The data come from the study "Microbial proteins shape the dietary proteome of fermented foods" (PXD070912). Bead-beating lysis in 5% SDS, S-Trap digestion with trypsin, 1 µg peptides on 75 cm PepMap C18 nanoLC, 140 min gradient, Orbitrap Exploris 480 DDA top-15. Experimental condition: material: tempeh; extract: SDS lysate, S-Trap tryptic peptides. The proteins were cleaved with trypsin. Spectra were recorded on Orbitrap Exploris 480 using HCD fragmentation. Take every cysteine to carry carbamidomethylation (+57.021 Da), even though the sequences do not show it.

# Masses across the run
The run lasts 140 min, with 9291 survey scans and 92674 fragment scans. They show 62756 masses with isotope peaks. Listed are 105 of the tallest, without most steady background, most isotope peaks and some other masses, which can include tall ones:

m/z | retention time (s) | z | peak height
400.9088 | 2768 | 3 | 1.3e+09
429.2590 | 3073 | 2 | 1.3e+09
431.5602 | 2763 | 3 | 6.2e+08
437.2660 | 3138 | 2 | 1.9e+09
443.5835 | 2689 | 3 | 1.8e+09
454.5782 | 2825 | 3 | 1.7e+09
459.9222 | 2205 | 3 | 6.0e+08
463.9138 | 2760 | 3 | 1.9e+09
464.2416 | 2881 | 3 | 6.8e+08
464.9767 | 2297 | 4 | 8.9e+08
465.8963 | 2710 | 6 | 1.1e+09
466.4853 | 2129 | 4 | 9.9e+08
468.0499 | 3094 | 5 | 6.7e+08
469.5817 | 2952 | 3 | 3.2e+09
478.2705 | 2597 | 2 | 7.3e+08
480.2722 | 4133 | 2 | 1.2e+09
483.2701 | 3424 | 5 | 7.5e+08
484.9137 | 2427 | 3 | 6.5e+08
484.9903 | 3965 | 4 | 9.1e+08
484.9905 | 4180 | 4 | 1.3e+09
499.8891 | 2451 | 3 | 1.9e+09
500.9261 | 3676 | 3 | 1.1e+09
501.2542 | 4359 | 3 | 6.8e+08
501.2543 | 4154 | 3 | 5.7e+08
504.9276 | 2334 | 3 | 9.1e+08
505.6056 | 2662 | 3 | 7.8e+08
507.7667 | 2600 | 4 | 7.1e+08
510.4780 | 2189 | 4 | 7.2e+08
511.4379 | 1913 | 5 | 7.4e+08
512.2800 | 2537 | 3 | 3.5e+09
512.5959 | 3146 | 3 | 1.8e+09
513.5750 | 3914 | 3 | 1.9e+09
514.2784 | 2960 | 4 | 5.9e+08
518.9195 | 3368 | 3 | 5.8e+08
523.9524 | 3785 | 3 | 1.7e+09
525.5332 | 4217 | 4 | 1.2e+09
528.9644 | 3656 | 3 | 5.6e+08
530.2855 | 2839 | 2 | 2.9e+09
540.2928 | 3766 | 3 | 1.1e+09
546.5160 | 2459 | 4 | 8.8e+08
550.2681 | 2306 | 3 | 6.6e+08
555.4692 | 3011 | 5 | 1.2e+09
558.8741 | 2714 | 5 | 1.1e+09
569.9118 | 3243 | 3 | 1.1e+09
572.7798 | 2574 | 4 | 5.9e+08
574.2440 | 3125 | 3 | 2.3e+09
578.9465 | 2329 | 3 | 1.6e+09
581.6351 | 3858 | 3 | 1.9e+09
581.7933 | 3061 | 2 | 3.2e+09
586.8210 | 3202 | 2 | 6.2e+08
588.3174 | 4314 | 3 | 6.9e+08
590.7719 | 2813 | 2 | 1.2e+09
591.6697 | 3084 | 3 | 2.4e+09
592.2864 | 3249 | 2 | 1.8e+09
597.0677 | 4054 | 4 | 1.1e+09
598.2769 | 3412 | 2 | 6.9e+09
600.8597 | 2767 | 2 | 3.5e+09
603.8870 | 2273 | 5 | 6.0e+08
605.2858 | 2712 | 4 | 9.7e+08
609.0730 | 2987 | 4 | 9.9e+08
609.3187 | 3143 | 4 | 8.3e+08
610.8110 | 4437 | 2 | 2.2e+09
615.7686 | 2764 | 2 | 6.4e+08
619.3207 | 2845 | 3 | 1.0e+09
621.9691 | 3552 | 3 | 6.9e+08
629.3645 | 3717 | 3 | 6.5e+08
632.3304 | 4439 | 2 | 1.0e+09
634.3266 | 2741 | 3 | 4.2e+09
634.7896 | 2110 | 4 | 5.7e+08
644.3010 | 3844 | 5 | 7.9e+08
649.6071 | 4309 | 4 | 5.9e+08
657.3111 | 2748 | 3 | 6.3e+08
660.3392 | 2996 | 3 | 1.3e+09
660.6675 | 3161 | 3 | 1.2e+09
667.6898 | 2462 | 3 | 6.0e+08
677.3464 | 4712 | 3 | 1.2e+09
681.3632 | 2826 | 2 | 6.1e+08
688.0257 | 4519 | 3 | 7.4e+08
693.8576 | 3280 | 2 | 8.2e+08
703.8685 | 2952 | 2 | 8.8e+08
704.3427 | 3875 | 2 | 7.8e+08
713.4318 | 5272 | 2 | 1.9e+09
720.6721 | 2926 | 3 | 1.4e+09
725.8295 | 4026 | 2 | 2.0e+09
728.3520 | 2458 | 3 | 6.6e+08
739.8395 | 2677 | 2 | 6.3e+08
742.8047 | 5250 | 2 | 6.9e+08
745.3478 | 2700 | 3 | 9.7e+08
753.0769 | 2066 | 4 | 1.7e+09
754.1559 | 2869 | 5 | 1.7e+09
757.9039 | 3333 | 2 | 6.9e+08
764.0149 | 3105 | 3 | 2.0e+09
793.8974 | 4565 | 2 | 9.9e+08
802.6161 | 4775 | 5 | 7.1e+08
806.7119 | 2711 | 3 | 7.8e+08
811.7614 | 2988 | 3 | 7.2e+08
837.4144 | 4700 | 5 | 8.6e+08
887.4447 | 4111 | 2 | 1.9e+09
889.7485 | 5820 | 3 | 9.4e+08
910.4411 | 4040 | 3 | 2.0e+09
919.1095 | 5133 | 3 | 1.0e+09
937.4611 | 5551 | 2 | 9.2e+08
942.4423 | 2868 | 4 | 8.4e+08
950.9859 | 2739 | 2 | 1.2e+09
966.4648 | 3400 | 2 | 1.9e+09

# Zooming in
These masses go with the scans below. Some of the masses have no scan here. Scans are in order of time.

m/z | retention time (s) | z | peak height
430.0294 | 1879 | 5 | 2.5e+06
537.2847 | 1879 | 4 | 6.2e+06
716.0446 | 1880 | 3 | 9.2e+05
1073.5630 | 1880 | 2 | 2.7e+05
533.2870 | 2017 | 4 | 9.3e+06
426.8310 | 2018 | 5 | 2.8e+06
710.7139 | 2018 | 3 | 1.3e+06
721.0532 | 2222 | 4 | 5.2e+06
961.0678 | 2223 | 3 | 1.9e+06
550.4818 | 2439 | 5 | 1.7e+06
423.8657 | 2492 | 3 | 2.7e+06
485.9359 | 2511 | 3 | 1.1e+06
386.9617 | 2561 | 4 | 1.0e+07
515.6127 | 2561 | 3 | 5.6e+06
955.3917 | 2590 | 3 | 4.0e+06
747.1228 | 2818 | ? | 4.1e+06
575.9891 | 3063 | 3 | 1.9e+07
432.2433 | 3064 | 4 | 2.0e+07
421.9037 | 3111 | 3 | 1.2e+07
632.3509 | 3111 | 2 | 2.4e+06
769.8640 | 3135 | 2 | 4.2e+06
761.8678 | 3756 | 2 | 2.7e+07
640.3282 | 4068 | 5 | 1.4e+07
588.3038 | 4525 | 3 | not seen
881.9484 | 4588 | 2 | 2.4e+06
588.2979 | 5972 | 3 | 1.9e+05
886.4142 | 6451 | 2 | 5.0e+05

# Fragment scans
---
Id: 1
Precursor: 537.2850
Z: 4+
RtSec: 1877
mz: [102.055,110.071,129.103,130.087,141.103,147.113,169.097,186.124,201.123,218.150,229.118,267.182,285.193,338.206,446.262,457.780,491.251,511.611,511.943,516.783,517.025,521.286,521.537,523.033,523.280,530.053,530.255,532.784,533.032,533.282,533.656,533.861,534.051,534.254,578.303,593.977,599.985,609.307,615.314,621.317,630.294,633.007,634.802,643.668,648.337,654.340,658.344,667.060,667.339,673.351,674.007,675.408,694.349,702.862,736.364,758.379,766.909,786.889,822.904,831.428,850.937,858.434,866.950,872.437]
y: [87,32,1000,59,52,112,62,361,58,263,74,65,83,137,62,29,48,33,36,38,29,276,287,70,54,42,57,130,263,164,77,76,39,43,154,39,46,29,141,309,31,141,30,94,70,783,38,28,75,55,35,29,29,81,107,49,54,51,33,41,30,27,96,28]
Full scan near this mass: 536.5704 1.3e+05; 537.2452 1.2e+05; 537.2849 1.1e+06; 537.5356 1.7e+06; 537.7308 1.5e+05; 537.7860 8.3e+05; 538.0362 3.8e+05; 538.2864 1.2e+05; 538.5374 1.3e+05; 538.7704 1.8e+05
Peptide candidates:
#1 GKVEAEKARPM(ox)EETKVEAK - 99%
Marked peaks:
y1: 147.113
y2: 218.150
y4: 446.262
y6: 675.408
y6++: 338.206
y11++: 667.339
y12++: 702.862
y13++: 766.909
y13+++: 511.611
y14++: 831.428
y15++: 866.950
y15+++: 578.303
y16+++: 621.317
y17+++: 654.340
y18++++: 523.033
b2: 186.124
b3: 285.193
b13++: 736.364
b13+++: 491.251
b14++: 786.889
b15++: 850.937
b17+++: 643.668
y1-H2O: 129.103
y1-NH3: 130.087
y2-NH3: 201.123
y11-H2O++: 658.344
y12-NH3++: 694.349
y15-NH3++: 858.434
b2-NH3: 169.097
b3-H2O: 267.182
parent-CH4SO++++: 521.286
parent-H2O++++: 532.784
parent-NH3++++: 533.032
VE internal: 229.118
Imm-E: 102.055
y13+++ iso1: 511.943
parent-CH4SO++++ iso1: 521.537
y18++++ iso1: 523.280
parent-NH3++++ iso1: 533.282

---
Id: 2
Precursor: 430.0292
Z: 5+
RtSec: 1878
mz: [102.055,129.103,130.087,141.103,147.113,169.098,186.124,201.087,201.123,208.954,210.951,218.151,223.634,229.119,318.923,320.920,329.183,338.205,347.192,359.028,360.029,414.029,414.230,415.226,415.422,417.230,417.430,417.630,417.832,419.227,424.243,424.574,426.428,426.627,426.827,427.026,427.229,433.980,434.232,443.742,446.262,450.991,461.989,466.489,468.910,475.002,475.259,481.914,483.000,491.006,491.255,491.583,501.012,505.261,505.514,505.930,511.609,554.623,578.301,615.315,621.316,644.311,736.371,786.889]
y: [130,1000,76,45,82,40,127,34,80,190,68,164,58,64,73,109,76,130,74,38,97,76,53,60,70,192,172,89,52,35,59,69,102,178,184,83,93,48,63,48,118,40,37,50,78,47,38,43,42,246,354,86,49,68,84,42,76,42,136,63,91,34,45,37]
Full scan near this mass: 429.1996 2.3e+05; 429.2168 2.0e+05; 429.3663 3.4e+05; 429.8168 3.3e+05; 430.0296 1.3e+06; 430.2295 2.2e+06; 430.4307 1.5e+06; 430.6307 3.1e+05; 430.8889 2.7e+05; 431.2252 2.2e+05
Same neutral mass as scan 1, in a different charge state and at about the same time. The peaks in common include that scan's b14++, y1, y2, y4, y6++, y13+++, y15+++ and y16+++.
Peptide candidates:
#1 GKVEAEKARPM(ox)EETKVEAK - 99%
Marked peaks:
y1: 147.113
y2: 218.151
y3: 347.192
y4: 446.262
y4++: 223.634
y6++: 338.205
y12+++: 468.910
y13+++: 511.609
y14+++: 554.623
y15+++: 578.301
y16+++: 621.316
b2: 186.124
b4: 414.230
b13++: 736.371
b14++: 786.889
y1-H2O: 129.103
y1-NH3: 130.087
y2-NH3: 201.123
y3-H2O: 329.183
b2-NH3: 169.098
parent-CH4SO^5: 417.230
parent-H2O^5: 426.428
parent-NH3^5: 426.627
Imm-E: 102.055
parent-CH4SO^5 iso1: 417.430
parent-CH4SO^5 iso2: 417.630
parent-CH4SO^5 iso3: 417.832
parent-NH3^5 iso1: 426.827
parent-NH3^5 iso2: 427.026
parent-NH3^5 iso3: 427.229

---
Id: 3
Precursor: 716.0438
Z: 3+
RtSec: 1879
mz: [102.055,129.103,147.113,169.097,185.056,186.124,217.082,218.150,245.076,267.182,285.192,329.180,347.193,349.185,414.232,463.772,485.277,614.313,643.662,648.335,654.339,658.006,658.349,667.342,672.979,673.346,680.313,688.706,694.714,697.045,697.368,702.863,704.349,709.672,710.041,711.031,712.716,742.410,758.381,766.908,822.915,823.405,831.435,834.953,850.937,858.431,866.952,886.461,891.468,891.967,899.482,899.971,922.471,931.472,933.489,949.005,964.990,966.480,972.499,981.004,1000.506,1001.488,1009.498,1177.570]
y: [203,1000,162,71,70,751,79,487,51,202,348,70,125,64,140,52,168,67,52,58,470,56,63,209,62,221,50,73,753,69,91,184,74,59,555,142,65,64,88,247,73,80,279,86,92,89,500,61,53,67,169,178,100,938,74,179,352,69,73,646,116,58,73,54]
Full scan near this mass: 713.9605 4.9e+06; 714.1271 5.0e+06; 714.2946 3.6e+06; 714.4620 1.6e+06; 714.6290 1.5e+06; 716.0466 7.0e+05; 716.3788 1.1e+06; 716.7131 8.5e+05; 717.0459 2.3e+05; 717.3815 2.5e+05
The same neutral mass as scan 2, at another charge and at about the same time. Recurring here: scan 2's b2, b4, y1, y2 and y3.
Peptide candidates:
#1 GKVEAEKARPM(ox)EETKVEAK - 99%
Marked peaks:
y1: 147.113
y2: 218.150
y3: 347.193
y8: 933.489
y10: 1177.570
y11++: 667.342
y12++: 702.863
y13++: 766.908
y14++: 831.435
y15++: 866.952
y16++: 931.472
y17++: 981.004
y17+++: 654.339
b2: 186.124
b3: 285.192
b4: 414.232
b5: 485.277
b6: 614.313
b7: 742.410
b15++: 850.937
b17++: 964.990
b18++: 1000.506
y1-H2O: 129.103
y3-H2O: 329.180
y14-NH3++: 822.915
y15-CH4SO++: 834.953
y15-NH3++: 858.431
y16-H2O++: 922.471
y17-CH4SO++: 949.005
y17-NH3++: 972.499
b2-NH3: 169.097
b3-H2O: 267.182
b16-H2O++: 891.468
b16-NH3++: 891.967
parent-CH4SO+++: 694.714
parent-H2O+++: 710.041
Imm-E: 102.055

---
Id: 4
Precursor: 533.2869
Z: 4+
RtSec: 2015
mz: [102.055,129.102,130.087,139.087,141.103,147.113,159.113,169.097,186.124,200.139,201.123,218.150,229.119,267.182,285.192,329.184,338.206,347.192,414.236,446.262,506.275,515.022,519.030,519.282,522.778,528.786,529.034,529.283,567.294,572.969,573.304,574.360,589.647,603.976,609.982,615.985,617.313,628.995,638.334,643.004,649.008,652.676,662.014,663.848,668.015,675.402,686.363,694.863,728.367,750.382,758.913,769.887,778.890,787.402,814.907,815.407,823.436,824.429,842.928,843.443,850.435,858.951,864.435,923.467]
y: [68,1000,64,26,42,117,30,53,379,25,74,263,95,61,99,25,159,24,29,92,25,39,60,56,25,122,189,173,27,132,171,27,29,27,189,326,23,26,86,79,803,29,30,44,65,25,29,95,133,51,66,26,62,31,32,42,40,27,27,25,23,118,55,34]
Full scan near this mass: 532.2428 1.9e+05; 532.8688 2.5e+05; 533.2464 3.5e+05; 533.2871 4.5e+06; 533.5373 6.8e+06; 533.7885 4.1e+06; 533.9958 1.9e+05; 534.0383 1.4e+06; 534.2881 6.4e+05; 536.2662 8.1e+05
Against scan 3, this peptide measures about 15.99 Da lighter. Shared peaks include that scan's b2, b3, b4, y1, y2 and y3. Moved by the same mass, divided by the ion's charge: that scan's b15++ to 842.928, y12++ to 694.863, y13++ to 758.913, y14++ to 823.436, y15++ to 858.951.
Peptide candidates:
#1 GKVEAEKARPMEETKVEAK - 99%
Marked peaks:
y1: 147.113
y2: 218.150
y3: 347.192
y4: 446.262
y5: 574.360
y6: 675.402
y6++: 338.206
y12++: 694.863
y13++: 758.913
y13+++: 506.275
y14++: 823.436
y15++: 858.951
y15+++: 572.969
y16++: 923.467
y16+++: 615.985
y17+++: 649.008
y18++++: 519.030
b2: 186.124
b3: 285.192
b4: 414.236
b12++: 663.848
b13++: 728.367
b14++: 778.890
b15++: 842.928
b17+++: 638.334
b18+++: 662.014
y1-H2O: 129.102
y1-NH3: 130.087
y2-H2O: 200.139
y2-NH3: 201.123
y3-H2O: 329.184
y15-NH3++: 850.435
b2-NH3: 169.097
b3-H2O: 267.182
b14-H2O++: 769.887
parent-H2O++++: 528.786
parent-NH3++++: 529.034
VE internal: 229.119
Imm-E: 102.055
y18++++ iso1: 519.282
parent-NH3++++ iso1: 529.283
y15+++ iso1: 573.304

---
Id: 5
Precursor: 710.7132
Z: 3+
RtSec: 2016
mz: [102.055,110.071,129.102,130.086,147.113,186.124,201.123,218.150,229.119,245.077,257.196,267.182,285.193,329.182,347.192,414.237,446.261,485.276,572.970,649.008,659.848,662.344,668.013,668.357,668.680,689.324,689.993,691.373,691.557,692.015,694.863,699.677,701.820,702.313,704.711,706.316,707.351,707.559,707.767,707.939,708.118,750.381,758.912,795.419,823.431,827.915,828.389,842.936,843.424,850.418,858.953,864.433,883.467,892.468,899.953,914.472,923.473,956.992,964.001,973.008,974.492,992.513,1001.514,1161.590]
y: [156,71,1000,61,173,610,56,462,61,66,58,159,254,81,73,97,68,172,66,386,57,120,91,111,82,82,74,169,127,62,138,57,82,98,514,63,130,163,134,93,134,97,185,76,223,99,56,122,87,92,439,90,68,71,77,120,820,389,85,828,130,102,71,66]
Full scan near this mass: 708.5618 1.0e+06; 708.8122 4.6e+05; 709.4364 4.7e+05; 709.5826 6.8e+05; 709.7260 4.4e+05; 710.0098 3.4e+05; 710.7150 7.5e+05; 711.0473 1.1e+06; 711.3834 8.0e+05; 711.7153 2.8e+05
Same neutral mass as scan 4, at another charge and at about the same time. Recurring here: that scan's y3, y4, y12++, y13++, y14++, y15++, y16++ and y17+++.
Peptide candidates:
#1 GKVEAEKARPMEETKVEAK - 99%
Marked peaks:
y1: 147.113
y2: 218.150
y3: 347.192
y4: 446.261
y10: 1161.590
y12++: 694.863
y13++: 758.912
y14++: 823.431
y15++: 858.953
y16++: 923.473
y17++: 973.008
y17+++: 649.008
b2: 186.124
b3: 285.193
b4: 414.237
b5: 485.276
b15++: 842.936
b16++: 892.468
b17++: 956.992
b18++: 992.513
y1-H2O: 129.102
y1-NH3: 130.086
y2-NH3: 201.123
y3-H2O: 329.182
y16-H2O++: 914.472
y17-H2O++: 964.001
b3-H2O: 267.182
b16-H2O++: 883.467
a3: 257.196
parent-H2O+++: 704.711
VE internal: 229.119
Imm-E: 102.055

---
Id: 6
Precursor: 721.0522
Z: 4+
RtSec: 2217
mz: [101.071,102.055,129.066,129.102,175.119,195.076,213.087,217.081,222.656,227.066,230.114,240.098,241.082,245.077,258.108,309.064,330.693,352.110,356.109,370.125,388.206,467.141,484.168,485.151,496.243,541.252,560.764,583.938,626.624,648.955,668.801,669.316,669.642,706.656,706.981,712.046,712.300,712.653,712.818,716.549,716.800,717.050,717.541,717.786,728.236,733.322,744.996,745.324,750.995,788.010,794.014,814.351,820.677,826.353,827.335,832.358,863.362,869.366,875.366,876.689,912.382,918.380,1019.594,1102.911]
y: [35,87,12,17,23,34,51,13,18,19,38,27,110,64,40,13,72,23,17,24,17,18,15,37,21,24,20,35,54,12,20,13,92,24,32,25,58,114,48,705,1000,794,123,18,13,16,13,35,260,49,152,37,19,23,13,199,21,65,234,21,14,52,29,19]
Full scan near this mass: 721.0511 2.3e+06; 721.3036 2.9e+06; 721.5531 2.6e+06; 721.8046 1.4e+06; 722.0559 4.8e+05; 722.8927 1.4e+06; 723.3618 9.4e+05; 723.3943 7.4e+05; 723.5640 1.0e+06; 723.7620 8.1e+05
Peptide candidates:
#1 QEEDEDEEQQRESEESEDSELRR - 99%
Marked peaks:
y1: 175.119
y3++: 222.656
y5++: 330.693
y6++: 388.206
y8++: 496.243
y9++: 560.764
y11++: 668.801
y12++: 733.322
y13+++: 541.252
y14+++: 583.938
y15+++: 626.624
y16+++: 669.642
y17+++: 712.653
y18+++: 750.995
y19+++: 794.014
y20+++: 832.358
y21+++: 875.366
y22+++: 918.380
b2: 258.108
b2-H2O: 240.098
b2-NH3: 241.082
b3-NH3: 370.125
b4-H2O: 484.168
b4-NH3: 485.151
b6-H2O: 728.236
a1: 101.071
a2: 230.114
parent-H2O++++: 716.549
parent-NH3++++: 716.800
ES internal: 217.081
ED-H2O internal: 227.066
ED internal: 245.077
Imm-E: 102.055
parent-NH3++++ iso1: 717.050

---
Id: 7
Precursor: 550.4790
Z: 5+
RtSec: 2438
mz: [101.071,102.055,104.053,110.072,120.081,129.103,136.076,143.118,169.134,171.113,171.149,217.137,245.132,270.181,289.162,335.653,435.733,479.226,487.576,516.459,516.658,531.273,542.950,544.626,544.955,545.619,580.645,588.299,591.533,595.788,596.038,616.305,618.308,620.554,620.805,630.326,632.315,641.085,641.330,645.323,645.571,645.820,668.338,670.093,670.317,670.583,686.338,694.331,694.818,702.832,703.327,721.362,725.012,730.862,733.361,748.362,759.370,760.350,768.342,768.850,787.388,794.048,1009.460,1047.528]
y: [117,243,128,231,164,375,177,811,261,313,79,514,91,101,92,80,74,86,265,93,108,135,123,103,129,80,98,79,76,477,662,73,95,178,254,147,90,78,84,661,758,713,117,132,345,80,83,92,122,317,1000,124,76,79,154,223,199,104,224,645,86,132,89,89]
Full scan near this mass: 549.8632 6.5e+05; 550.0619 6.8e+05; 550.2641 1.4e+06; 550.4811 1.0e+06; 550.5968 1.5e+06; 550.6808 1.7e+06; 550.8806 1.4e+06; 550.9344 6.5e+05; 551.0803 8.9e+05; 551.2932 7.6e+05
Peptide candidates:
#1 AVVVHADSDDLGKGGHELSKTTGNAGGR - 90%
Marked peaks:
y3: 289.162
y7: 632.315
y8: 733.361
y15++: 721.362
y17+++: 542.950
y18+++: 580.645
y21+++: 686.338
y23+++: 748.362
y24+++: 794.048
y26^5: 516.459
b2: 171.113
b3: 270.181
b10: 1009.460
b13-NH3++: 645.820
a2: 143.118
Imm-E: 102.055
Imm-H: 110.072
y26^5 iso1: 516.658

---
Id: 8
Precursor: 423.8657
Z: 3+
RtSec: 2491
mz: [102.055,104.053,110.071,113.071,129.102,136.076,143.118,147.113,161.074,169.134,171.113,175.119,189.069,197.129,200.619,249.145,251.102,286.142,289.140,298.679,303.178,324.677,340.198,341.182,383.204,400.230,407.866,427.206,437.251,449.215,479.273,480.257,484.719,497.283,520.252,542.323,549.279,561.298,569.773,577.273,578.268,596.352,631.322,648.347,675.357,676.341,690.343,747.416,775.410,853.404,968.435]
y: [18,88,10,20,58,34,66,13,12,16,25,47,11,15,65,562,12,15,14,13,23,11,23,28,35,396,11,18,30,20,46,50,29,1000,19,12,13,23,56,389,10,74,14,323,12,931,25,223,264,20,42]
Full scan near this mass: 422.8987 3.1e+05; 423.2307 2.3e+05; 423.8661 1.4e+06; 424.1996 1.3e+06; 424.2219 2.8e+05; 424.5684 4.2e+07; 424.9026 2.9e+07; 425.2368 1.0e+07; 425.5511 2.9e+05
Peptide candidates:
#1 MGIDYEEERK - 90%
Marked peaks:
y1: 147.113
y4: 561.298
y5: 690.343
y6: 853.404
y6++: 427.206
y7: 968.435
y7++: 484.719
y9++: 569.773
b2: 189.069
y1-H2O: 129.102
a2: 161.074
Imm-E: 102.055
Imm-M: 104.053
Imm-Y: 136.076

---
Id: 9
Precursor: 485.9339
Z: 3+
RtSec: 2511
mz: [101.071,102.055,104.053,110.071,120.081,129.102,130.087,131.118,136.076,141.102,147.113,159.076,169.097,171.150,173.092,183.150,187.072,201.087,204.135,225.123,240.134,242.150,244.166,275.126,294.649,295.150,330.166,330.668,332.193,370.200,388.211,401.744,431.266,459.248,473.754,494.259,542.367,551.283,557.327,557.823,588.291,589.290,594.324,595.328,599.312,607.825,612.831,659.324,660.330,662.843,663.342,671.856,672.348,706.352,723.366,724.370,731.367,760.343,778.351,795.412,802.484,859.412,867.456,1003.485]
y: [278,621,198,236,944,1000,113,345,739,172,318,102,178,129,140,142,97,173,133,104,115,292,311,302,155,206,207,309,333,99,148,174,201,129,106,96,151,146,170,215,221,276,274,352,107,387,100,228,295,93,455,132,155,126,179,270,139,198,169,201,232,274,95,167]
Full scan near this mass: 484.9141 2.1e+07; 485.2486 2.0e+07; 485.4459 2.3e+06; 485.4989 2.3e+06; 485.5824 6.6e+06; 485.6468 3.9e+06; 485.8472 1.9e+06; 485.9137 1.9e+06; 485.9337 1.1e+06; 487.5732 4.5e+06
Peptide candidates:
#1 LQLNKVDENGTPK - 99%
Marked peaks:
y1: 147.113
y2: 244.166
y7: 760.343
y8: 859.412
y9++: 494.259
y10++: 551.283
y11++: 607.825
y12++: 671.856
b2: 242.150
y1-H2O: 129.102
y1-NH3: 130.087
y11-NH3++: 599.312
y12-H2O++: 662.843
y12-NH3++: 663.342
b2-NH3: 225.123
Imm-Q: 101.071
Imm-E: 102.055

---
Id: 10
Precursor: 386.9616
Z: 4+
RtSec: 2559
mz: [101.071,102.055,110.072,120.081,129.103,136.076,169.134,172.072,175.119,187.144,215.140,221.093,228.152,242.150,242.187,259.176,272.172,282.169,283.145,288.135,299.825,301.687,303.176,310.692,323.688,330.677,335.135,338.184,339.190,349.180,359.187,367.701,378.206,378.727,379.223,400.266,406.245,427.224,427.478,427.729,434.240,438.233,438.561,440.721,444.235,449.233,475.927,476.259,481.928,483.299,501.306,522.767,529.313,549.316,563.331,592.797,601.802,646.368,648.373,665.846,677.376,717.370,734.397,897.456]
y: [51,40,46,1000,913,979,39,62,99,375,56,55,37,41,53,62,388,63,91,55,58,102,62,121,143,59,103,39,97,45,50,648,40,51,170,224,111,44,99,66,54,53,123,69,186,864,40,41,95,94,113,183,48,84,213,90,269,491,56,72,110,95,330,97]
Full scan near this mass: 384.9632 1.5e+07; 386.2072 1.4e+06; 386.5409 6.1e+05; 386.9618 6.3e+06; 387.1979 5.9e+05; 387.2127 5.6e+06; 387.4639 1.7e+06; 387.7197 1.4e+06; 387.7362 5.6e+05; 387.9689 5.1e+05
Peptide candidates:
#1 TLKGTFYGNYKPR - 99%
Marked peaks:
y1: 175.119
y2: 272.172
y3: 400.266
y4: 563.331
y4++: 282.169
y5: 677.376
y5++: 339.190
y6: 734.397
y6++: 367.701
y7: 897.456
y7++: 449.233
y7+++: 299.825
y8++: 522.767
y10++: 601.802
y11++: 665.846
y11+++: 444.235
y12+++: 481.928
b2: 215.140
b5: 501.306
b6: 648.373
y5-NH3++: 330.677
y6-NH3: 717.370
y6-NH3++: 359.187
y7-NH3++: 440.721
y10-H2O++: 592.797
b5-H2O: 483.299
b5-H2O++: 242.150
a2: 187.144
GN internal: 172.072
YG internal: 221.093
LK internal: 242.187
YGN internal: 335.135
KGTF internal: 434.240
Imm-F: 120.081
Imm-Y: 136.076

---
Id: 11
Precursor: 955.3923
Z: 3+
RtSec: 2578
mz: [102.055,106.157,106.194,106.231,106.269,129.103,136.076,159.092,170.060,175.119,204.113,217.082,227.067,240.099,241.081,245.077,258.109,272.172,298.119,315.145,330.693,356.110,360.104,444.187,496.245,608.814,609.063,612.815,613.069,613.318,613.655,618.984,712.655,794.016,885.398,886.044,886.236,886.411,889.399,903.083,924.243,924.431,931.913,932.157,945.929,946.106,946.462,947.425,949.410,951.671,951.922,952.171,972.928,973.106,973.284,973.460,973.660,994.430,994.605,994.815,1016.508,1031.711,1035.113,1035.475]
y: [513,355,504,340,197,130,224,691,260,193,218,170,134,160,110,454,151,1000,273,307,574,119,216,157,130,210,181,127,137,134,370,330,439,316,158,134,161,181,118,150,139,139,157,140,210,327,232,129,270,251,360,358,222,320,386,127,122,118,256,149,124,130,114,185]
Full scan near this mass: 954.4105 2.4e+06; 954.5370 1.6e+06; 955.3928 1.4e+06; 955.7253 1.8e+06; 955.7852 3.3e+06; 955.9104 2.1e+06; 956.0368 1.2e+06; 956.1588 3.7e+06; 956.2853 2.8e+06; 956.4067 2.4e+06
Relative to scan 6, the neutral mass is about 17.02 Da lighter. The peaks in common include that scan's y1, y5++ and y8++. Moved by the same mass: that scan's b2 to 241.081.
Peptide candidates:
#1 (pyro)-QEEDEDEEQQRESEESEDSELRR - 60%
Marked peaks:
y1: 175.119
y5++: 330.693
y8++: 496.245
b2: 241.081
y8-H2O: 973.460
Imm-E: 102.055

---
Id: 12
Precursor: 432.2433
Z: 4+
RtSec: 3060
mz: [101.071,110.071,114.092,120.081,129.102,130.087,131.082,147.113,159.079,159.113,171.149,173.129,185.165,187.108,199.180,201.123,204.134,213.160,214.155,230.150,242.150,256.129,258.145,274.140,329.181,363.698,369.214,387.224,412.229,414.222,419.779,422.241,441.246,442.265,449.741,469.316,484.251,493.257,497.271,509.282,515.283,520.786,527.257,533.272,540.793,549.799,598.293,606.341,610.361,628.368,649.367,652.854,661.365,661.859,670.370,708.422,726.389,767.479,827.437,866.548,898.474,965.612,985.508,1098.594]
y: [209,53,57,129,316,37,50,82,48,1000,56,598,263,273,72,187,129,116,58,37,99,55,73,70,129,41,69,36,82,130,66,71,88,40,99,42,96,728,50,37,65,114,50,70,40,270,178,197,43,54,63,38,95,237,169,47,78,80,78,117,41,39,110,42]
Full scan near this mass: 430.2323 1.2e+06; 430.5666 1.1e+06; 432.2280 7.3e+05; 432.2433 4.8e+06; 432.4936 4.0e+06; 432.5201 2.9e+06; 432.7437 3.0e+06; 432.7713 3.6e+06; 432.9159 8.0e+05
Peptide candidates:
#1 SVSLQLISATKADAHGK - 99%
Marked peaks:
y1: 147.113
y2: 204.134
y4: 412.229
y5: 527.257
y6: 598.293
y7: 726.389
y7++: 363.698
y8: 827.437
y8++: 414.222
y9: 898.474
y9++: 449.741
y10: 985.508
y10++: 493.257
y11: 1098.594
y11++: 549.799
y12++: 606.341
y13++: 670.370
b2: 187.108
b3: 274.140
b4: 387.224
b5: 515.283
b6: 628.368
y1-H2O: 129.102
y1-NH3: 130.087
y10-H2O++: 484.251
y11-H2O++: 540.793
y13-H2O++: 661.365
y13-NH3++: 661.859
b3-H2O: 256.129
b4-H2O: 369.214
b5-H2O: 497.271
b6-H2O: 610.361
a2: 159.113
SL-CO internal: 173.129
SL internal: 201.123
LQ-CO internal: 214.155
TK internal: 230.150
LQ internal: 242.150
SLQ internal: 329.181
SLQL internal: 442.265
Imm-Q: 101.071
Imm-H: 110.071

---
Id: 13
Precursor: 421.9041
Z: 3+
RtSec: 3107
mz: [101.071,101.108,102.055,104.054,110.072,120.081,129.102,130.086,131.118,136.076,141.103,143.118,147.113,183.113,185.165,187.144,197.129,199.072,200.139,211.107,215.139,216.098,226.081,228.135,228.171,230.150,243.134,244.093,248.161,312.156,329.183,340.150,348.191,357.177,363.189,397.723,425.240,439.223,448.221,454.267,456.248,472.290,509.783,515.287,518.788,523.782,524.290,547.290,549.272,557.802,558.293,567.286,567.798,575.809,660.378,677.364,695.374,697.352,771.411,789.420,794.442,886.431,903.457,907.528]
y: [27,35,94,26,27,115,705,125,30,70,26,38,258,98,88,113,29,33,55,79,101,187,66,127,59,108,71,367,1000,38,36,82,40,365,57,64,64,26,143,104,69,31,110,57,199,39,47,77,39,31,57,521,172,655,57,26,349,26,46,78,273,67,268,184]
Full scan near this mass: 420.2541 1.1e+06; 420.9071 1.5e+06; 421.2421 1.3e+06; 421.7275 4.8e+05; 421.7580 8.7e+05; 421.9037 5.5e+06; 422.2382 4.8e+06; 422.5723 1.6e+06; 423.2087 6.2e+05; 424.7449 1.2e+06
Peptide candidates:
#1 INELVKGFDTK - 99%
Marked peaks:
y1: 147.113
y2: 248.161
y3: 363.189
y6: 695.374
y6++: 348.191
y7: 794.442
y7++: 397.723
y8: 907.528
y8++: 454.267
y9++: 518.788
y10++: 575.809
b2: 228.135
b3: 357.177
y1-H2O: 129.102
y1-NH3: 130.086
y2-H2O: 230.150
y5-H2O: 549.272
y6-H2O: 677.364
y9-H2O++: 509.783
b2-NH3: 211.107
b3-NH3: 340.150
a2: 200.139
a3: 329.183
EL-CO internal: 215.139
NE-CO internal: 216.098
NE-H2O internal: 226.081
VK internal: 228.171
EL internal: 243.134
NE internal: 244.093
KGFD internal: 448.221
NELV internal: 456.248
Imm-K: 101.108
Imm-E: 102.055
Imm-F: 120.081

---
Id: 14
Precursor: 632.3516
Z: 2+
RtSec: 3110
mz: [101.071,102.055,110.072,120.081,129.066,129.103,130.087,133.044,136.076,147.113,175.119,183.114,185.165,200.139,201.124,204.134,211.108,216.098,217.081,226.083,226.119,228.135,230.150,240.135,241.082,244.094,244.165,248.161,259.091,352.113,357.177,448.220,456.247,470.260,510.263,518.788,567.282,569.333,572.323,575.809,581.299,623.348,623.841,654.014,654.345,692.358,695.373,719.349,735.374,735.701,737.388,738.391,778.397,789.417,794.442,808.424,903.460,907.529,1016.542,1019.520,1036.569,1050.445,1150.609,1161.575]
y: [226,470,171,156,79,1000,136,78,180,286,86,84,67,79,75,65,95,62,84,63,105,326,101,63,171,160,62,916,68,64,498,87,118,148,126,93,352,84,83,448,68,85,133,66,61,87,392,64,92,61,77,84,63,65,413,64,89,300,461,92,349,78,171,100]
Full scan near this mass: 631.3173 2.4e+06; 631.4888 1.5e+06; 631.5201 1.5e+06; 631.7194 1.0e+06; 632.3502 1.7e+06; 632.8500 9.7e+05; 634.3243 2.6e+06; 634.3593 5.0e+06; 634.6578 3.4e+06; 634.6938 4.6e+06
Same neutral mass as scan 13, at another charge and at about the same time. The peaks in common include scan 13's b3, y1, y2, y6, y7, y8, y9++ and y10++.
Peptide candidates:
#1 INELVKGFDTK - 99%
Marked peaks:
y1: 147.113
y2: 248.161
y5: 567.282
y6: 695.373
y7: 794.442
y8: 907.529
y9: 1036.569
y9++: 518.788
y10: 1150.609
y10++: 575.809
b2: 228.135
b3: 357.177
b4: 470.260
b5: 569.333
b9: 1016.542
y1-H2O: 129.103
y1-NH3: 130.087
y2-H2O: 230.150
b2-NH3: 211.108
a2: 200.139
parent-H2O++: 623.348
parent-NH3++: 623.841
NE-CO internal: 216.098
DT internal: 217.081
NE-H2O internal: 226.083
NE internal: 244.094
KGFD internal: 448.220
NELV internal: 456.247
Imm-E: 102.055
Imm-F: 120.081

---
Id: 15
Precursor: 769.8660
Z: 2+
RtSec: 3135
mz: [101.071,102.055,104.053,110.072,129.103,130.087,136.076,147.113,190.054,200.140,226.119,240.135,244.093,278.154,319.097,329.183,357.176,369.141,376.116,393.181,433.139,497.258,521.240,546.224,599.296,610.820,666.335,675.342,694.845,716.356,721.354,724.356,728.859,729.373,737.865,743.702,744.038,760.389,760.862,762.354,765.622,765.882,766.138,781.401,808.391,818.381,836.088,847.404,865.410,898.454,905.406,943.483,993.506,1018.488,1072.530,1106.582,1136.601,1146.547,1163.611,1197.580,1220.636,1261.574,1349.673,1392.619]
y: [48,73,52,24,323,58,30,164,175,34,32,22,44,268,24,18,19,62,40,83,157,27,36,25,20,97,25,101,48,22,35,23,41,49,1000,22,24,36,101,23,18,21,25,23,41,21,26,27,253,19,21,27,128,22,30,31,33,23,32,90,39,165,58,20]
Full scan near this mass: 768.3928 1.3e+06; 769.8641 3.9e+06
Peptide candidates:
#1 (ac)-M(ox)EGGLKGSSLQDMK - 99%
Marked peaks:
y1: 147.113
y2: 278.154
y3: 393.181
y4: 521.240
y6: 721.354
y7: 808.391
y8: 865.410
y9: 993.506
y9++: 497.258
y10: 1106.582
y11: 1163.611
y12: 1220.636
y12++: 610.820
y13: 1349.673
y13++: 675.342
b1: 190.054
b2: 319.097
b3: 376.116
b4: 433.139
b5: 546.224
b9: 905.406
b10: 1018.488
b11: 1146.547
b12: 1261.574
b13: 1392.619
y1-H2O: 129.103
y1-NH3: 130.087
y8-H2O: 847.404
y13-H2O++: 666.335
b4-CH4SO: 369.141
b12-CH4SO: 1197.580
parent-CH4SO++: 737.865
parent-H2O++: 760.862
QD internal: 244.093
SLQ internal: 329.183
LQD internal: 357.176
Imm-Q: 101.071
Imm-E: 102.055
Imm-M: 104.053

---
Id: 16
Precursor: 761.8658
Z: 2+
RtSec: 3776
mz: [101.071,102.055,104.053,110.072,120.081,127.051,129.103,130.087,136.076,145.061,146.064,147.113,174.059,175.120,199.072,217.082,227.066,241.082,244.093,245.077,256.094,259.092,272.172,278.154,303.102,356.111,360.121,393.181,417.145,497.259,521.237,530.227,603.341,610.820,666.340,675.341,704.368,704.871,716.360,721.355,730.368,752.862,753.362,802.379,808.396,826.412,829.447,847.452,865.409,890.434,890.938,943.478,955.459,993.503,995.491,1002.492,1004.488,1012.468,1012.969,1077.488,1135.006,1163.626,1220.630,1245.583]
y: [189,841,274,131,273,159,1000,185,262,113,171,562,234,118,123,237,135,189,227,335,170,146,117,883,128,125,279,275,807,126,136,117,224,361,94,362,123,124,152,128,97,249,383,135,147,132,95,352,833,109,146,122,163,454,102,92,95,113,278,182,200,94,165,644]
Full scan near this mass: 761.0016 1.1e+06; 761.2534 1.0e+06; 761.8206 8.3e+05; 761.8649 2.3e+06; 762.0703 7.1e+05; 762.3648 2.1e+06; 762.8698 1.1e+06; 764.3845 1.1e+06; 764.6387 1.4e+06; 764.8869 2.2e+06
Compared with scan 15, this peptide measures about 16.00 Da lighter. The peaks in common include scan 15's y6, y7, y8, y9, y9++, y12, y12++ and y13++. Moved by the same mass: scan 15's b1 to 174.059, b2 to 303.102, b3 to 360.121, b4 to 417.145, b5 to 530.227.
Peptide candidates:
#1 (ac)-MEGGLKGSSLQDMK - 99%
Marked peaks:
y1: 147.113
y2: 278.154
y3: 393.181
y4: 521.237
y6: 721.355
y7: 808.396
y8: 865.409
y9: 993.503
y9++: 497.259
y12: 1220.630
y12++: 610.820
y13++: 675.341
b1: 174.059
b2: 303.102
b3: 360.121
b4: 417.145
b5: 530.227
b8: 802.379
b10: 1002.492
b12: 1245.583
y1-H2O: 129.103
y1-NH3: 130.087
y13-H2O++: 666.340
a1: 146.064
parent-H2O++: 752.862
GS-H2O internal: 127.051
GS internal: 145.061
QD internal: 244.093
Imm-Q: 101.071
Imm-E: 102.055
Imm-M: 104.053
parent-H2O++ iso1: 753.362

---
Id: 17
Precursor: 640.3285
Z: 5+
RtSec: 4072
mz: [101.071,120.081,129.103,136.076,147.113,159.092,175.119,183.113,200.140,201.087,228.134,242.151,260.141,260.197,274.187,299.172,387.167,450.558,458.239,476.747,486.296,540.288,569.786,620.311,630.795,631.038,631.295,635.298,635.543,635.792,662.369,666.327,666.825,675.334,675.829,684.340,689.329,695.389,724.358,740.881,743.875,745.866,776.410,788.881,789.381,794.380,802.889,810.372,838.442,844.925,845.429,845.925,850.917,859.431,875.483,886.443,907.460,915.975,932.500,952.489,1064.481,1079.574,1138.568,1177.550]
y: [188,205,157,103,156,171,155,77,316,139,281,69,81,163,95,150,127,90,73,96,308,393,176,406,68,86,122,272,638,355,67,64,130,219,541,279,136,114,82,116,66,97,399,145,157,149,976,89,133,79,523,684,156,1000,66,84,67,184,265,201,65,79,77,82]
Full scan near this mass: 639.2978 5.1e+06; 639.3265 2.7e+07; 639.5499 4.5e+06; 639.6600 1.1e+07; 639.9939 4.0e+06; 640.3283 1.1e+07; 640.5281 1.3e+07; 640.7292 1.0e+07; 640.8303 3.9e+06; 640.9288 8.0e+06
Peptide candidates:
#1 LNALEPDHRVESEGGLIQTWNSQHPELK - 99%
Marked peaks:
y1: 147.113
y2: 260.197
y4: 486.296
y7: 838.442
y8: 952.489
y8++: 476.747
y9: 1138.568
y9++: 569.786
y10++: 620.311
y11++: 684.340
y12++: 740.881
y23+++: 886.443
b2: 228.134
b3: 299.172
b13++: 745.866
b15++: 802.889
b16++: 859.431
b17++: 915.975
y1-H2O: 129.103
y11-H2O++: 675.334
y11-NH3++: 675.829
y15-NH3++: 845.925
b15-NH3++: 794.380
b16-NH3++: 850.917
b17-NH3++: 907.460
a2: 200.140
IQ internal: 242.151
Imm-Q: 101.071
Imm-W: 159.092

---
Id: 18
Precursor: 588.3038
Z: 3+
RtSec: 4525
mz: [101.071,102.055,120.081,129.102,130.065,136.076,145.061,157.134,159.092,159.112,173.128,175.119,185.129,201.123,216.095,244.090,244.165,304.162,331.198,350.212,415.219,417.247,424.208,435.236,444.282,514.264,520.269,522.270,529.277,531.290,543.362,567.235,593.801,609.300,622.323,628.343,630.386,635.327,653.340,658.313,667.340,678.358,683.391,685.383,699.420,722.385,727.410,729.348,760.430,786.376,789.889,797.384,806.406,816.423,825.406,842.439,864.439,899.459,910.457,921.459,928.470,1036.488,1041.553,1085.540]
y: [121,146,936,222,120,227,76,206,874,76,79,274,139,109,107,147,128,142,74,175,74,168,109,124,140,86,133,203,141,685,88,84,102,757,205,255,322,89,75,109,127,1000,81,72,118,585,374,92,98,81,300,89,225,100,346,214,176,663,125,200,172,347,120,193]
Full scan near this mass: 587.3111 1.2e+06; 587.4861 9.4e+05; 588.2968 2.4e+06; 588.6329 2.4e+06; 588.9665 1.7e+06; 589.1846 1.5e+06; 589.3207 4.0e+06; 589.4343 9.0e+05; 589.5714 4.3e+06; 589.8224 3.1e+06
Peptide candidates:
#1 LAARDTVDGWFNIER - 99%
Marked peaks:
y1: 175.119
y2: 304.162
y3: 417.247
y4: 531.290
y5: 678.358
y6: 864.439
y7: 921.459
y8: 1036.488
y13++: 789.889
y14++: 825.406
b2: 185.129
b6: 628.343
b7: 727.410
b8: 842.439
b9: 899.459
b10: 1085.540
y4-NH3: 514.264
y6-NH3++: 424.208
b14-NH3++: 786.376
a2: 157.134
a7: 699.420
TV-CO internal: 173.128
TV internal: 201.123
Imm-E: 102.055
Imm-F: 120.081
Imm-W: 159.092
Looks chimeric with: NELDKGIGTIISSPYR (3+, m/z 588.32): y3 435.236, y4 522.270, y5 609.300, y6 722.385, b9 928.470, b10 1041.553

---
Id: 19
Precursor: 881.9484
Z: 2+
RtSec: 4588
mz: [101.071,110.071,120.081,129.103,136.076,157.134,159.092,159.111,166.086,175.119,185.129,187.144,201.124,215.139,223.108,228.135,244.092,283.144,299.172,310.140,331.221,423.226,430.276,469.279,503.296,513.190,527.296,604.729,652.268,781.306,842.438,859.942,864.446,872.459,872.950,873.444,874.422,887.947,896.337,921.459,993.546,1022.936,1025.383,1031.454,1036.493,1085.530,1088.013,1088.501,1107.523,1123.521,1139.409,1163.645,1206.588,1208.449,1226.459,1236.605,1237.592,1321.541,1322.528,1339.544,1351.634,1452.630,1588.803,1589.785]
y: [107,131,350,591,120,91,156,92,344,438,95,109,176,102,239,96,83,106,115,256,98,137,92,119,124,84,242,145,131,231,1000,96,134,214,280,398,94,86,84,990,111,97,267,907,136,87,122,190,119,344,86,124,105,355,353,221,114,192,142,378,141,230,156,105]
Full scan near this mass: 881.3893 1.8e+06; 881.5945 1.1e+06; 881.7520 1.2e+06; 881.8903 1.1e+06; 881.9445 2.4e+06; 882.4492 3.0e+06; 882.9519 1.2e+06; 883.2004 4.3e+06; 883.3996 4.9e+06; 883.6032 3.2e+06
The same neutral mass as scan 18, at another charge. The peaks in common include scan 18's b2, b8, b10, y1, y6, y7 and y8.
Peptide candidates:
#1 LAARDTVDGWFNIER - 99%
Marked peaks:
y1: 175.119
y6: 864.446
y7: 921.459
y8: 1036.493
y10: 1236.605
y11: 1351.634
b2: 185.129
b5: 527.296
b8: 842.438
b10: 1085.530
b14: 1588.803
a2: 157.134
parent-H2O++: 872.950
parent-NH3++: 873.444
Imm-F: 120.081
Imm-W: 159.092

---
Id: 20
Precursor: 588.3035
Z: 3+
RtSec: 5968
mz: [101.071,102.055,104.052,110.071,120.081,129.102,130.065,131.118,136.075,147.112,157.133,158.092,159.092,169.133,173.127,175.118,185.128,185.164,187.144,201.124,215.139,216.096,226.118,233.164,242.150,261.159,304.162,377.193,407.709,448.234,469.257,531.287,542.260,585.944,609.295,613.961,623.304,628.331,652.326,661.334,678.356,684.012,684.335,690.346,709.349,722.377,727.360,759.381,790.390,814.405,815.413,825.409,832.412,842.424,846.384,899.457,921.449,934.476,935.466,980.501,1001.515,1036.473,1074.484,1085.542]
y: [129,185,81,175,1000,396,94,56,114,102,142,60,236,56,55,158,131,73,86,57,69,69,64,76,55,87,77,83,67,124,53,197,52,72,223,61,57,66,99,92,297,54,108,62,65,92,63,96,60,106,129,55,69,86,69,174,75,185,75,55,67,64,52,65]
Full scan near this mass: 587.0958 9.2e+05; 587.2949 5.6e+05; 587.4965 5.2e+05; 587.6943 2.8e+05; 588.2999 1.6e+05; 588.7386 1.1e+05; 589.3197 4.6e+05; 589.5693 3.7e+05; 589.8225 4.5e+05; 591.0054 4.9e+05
Same precursor as scan 18, but 24 min later. Recurring here: scan 18's b10, y1, y2, y4, y5, y7, y8 and y14++.
Peptide candidates:
#1 LAARDTVDGWFNIER - 99%
Marked peaks:
y1: 175.118
y2: 304.162
y4: 531.287
y5: 678.356
y7: 921.449
y8: 1036.473
y14++: 825.409
b2: 185.128
b6: 628.331
b8: 842.424
b9: 899.457
b10: 1085.542
y1-NH3: 158.092
y5-NH3: 661.334
a2: 157.133
TV-CO internal: 173.127
TV internal: 201.124
Imm-E: 102.055
Imm-F: 120.081
Imm-W: 159.092

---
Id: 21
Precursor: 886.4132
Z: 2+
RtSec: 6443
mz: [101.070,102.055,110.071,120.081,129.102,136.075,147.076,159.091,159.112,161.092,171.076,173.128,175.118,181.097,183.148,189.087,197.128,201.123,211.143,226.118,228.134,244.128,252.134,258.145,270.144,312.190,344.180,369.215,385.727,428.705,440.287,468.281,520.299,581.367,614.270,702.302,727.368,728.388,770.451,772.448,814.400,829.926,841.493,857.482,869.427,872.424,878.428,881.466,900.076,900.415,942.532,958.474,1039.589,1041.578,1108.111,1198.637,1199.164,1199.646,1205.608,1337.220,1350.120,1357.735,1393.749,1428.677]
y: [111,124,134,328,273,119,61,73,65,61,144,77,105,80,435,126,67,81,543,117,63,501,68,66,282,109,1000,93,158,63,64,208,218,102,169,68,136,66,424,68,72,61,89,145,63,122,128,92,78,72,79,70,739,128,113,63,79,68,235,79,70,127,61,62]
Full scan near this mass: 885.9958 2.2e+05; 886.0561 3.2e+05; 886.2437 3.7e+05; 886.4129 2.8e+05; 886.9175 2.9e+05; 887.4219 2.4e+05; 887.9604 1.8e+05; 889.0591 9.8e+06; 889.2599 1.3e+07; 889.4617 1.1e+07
Peptide candidates:
#1 DLQQEISDGDVEVPLD - 90%
Marked peaks:
y3: 344.180
b5: 614.270
b6: 727.368
b7: 814.400
b13: 1428.677
a2: 201.123
Imm-Q: 101.070
Imm-E: 102.055

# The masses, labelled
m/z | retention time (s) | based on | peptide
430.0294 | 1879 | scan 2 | GKVEAEKARPM(ox)EETKVEAK
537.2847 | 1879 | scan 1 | GKVEAEKARPM(ox)EETKVEAK
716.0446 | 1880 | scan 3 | GKVEAEKARPM(ox)EETKVEAK
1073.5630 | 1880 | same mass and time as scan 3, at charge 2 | GKVEAEKARPM(ox)EETKVEAK
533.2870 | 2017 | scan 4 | GKVEAEKARPMEETKVEAK
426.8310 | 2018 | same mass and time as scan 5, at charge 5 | GKVEAEKARPMEETKVEAK
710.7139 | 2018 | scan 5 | GKVEAEKARPMEETKVEAK
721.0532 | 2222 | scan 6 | QEEDEDEEQQRESEESEDSELRR
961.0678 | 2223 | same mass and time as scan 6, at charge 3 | QEEDEDEEQQRESEESEDSELRR
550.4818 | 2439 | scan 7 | AVVVHADSDDLGKGGHELSKTTGNAGGR
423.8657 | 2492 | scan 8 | MGIDYEEERK
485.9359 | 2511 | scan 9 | LQLNKVDENGTPK
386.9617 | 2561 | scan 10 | TLKGTFYGNYKPR
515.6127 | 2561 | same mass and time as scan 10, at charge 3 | TLKGTFYGNYKPR
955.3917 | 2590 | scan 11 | (pyro)-QEEDEDEEQQRESEESEDSELRR (uncertain)
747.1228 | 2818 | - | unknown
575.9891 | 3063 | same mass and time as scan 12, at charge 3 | SVSLQLISATKADAHGK
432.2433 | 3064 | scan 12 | SVSLQLISATKADAHGK
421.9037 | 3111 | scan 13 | INELVKGFDTK
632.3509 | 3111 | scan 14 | INELVKGFDTK
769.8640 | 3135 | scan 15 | (ac)-M(ox)EGGLKGSSLQDMK
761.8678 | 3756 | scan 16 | (ac)-MEGGLKGSSLQDMK
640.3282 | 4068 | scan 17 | LNALEPDHRVESEGGLIQTWNSQHPELK
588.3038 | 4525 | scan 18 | LAARDTVDGWFNIER
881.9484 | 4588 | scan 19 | LAARDTVDGWFNIER
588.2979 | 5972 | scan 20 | LAARDTVDGWFNIER
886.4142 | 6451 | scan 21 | DLQQEISDGDVEVPLD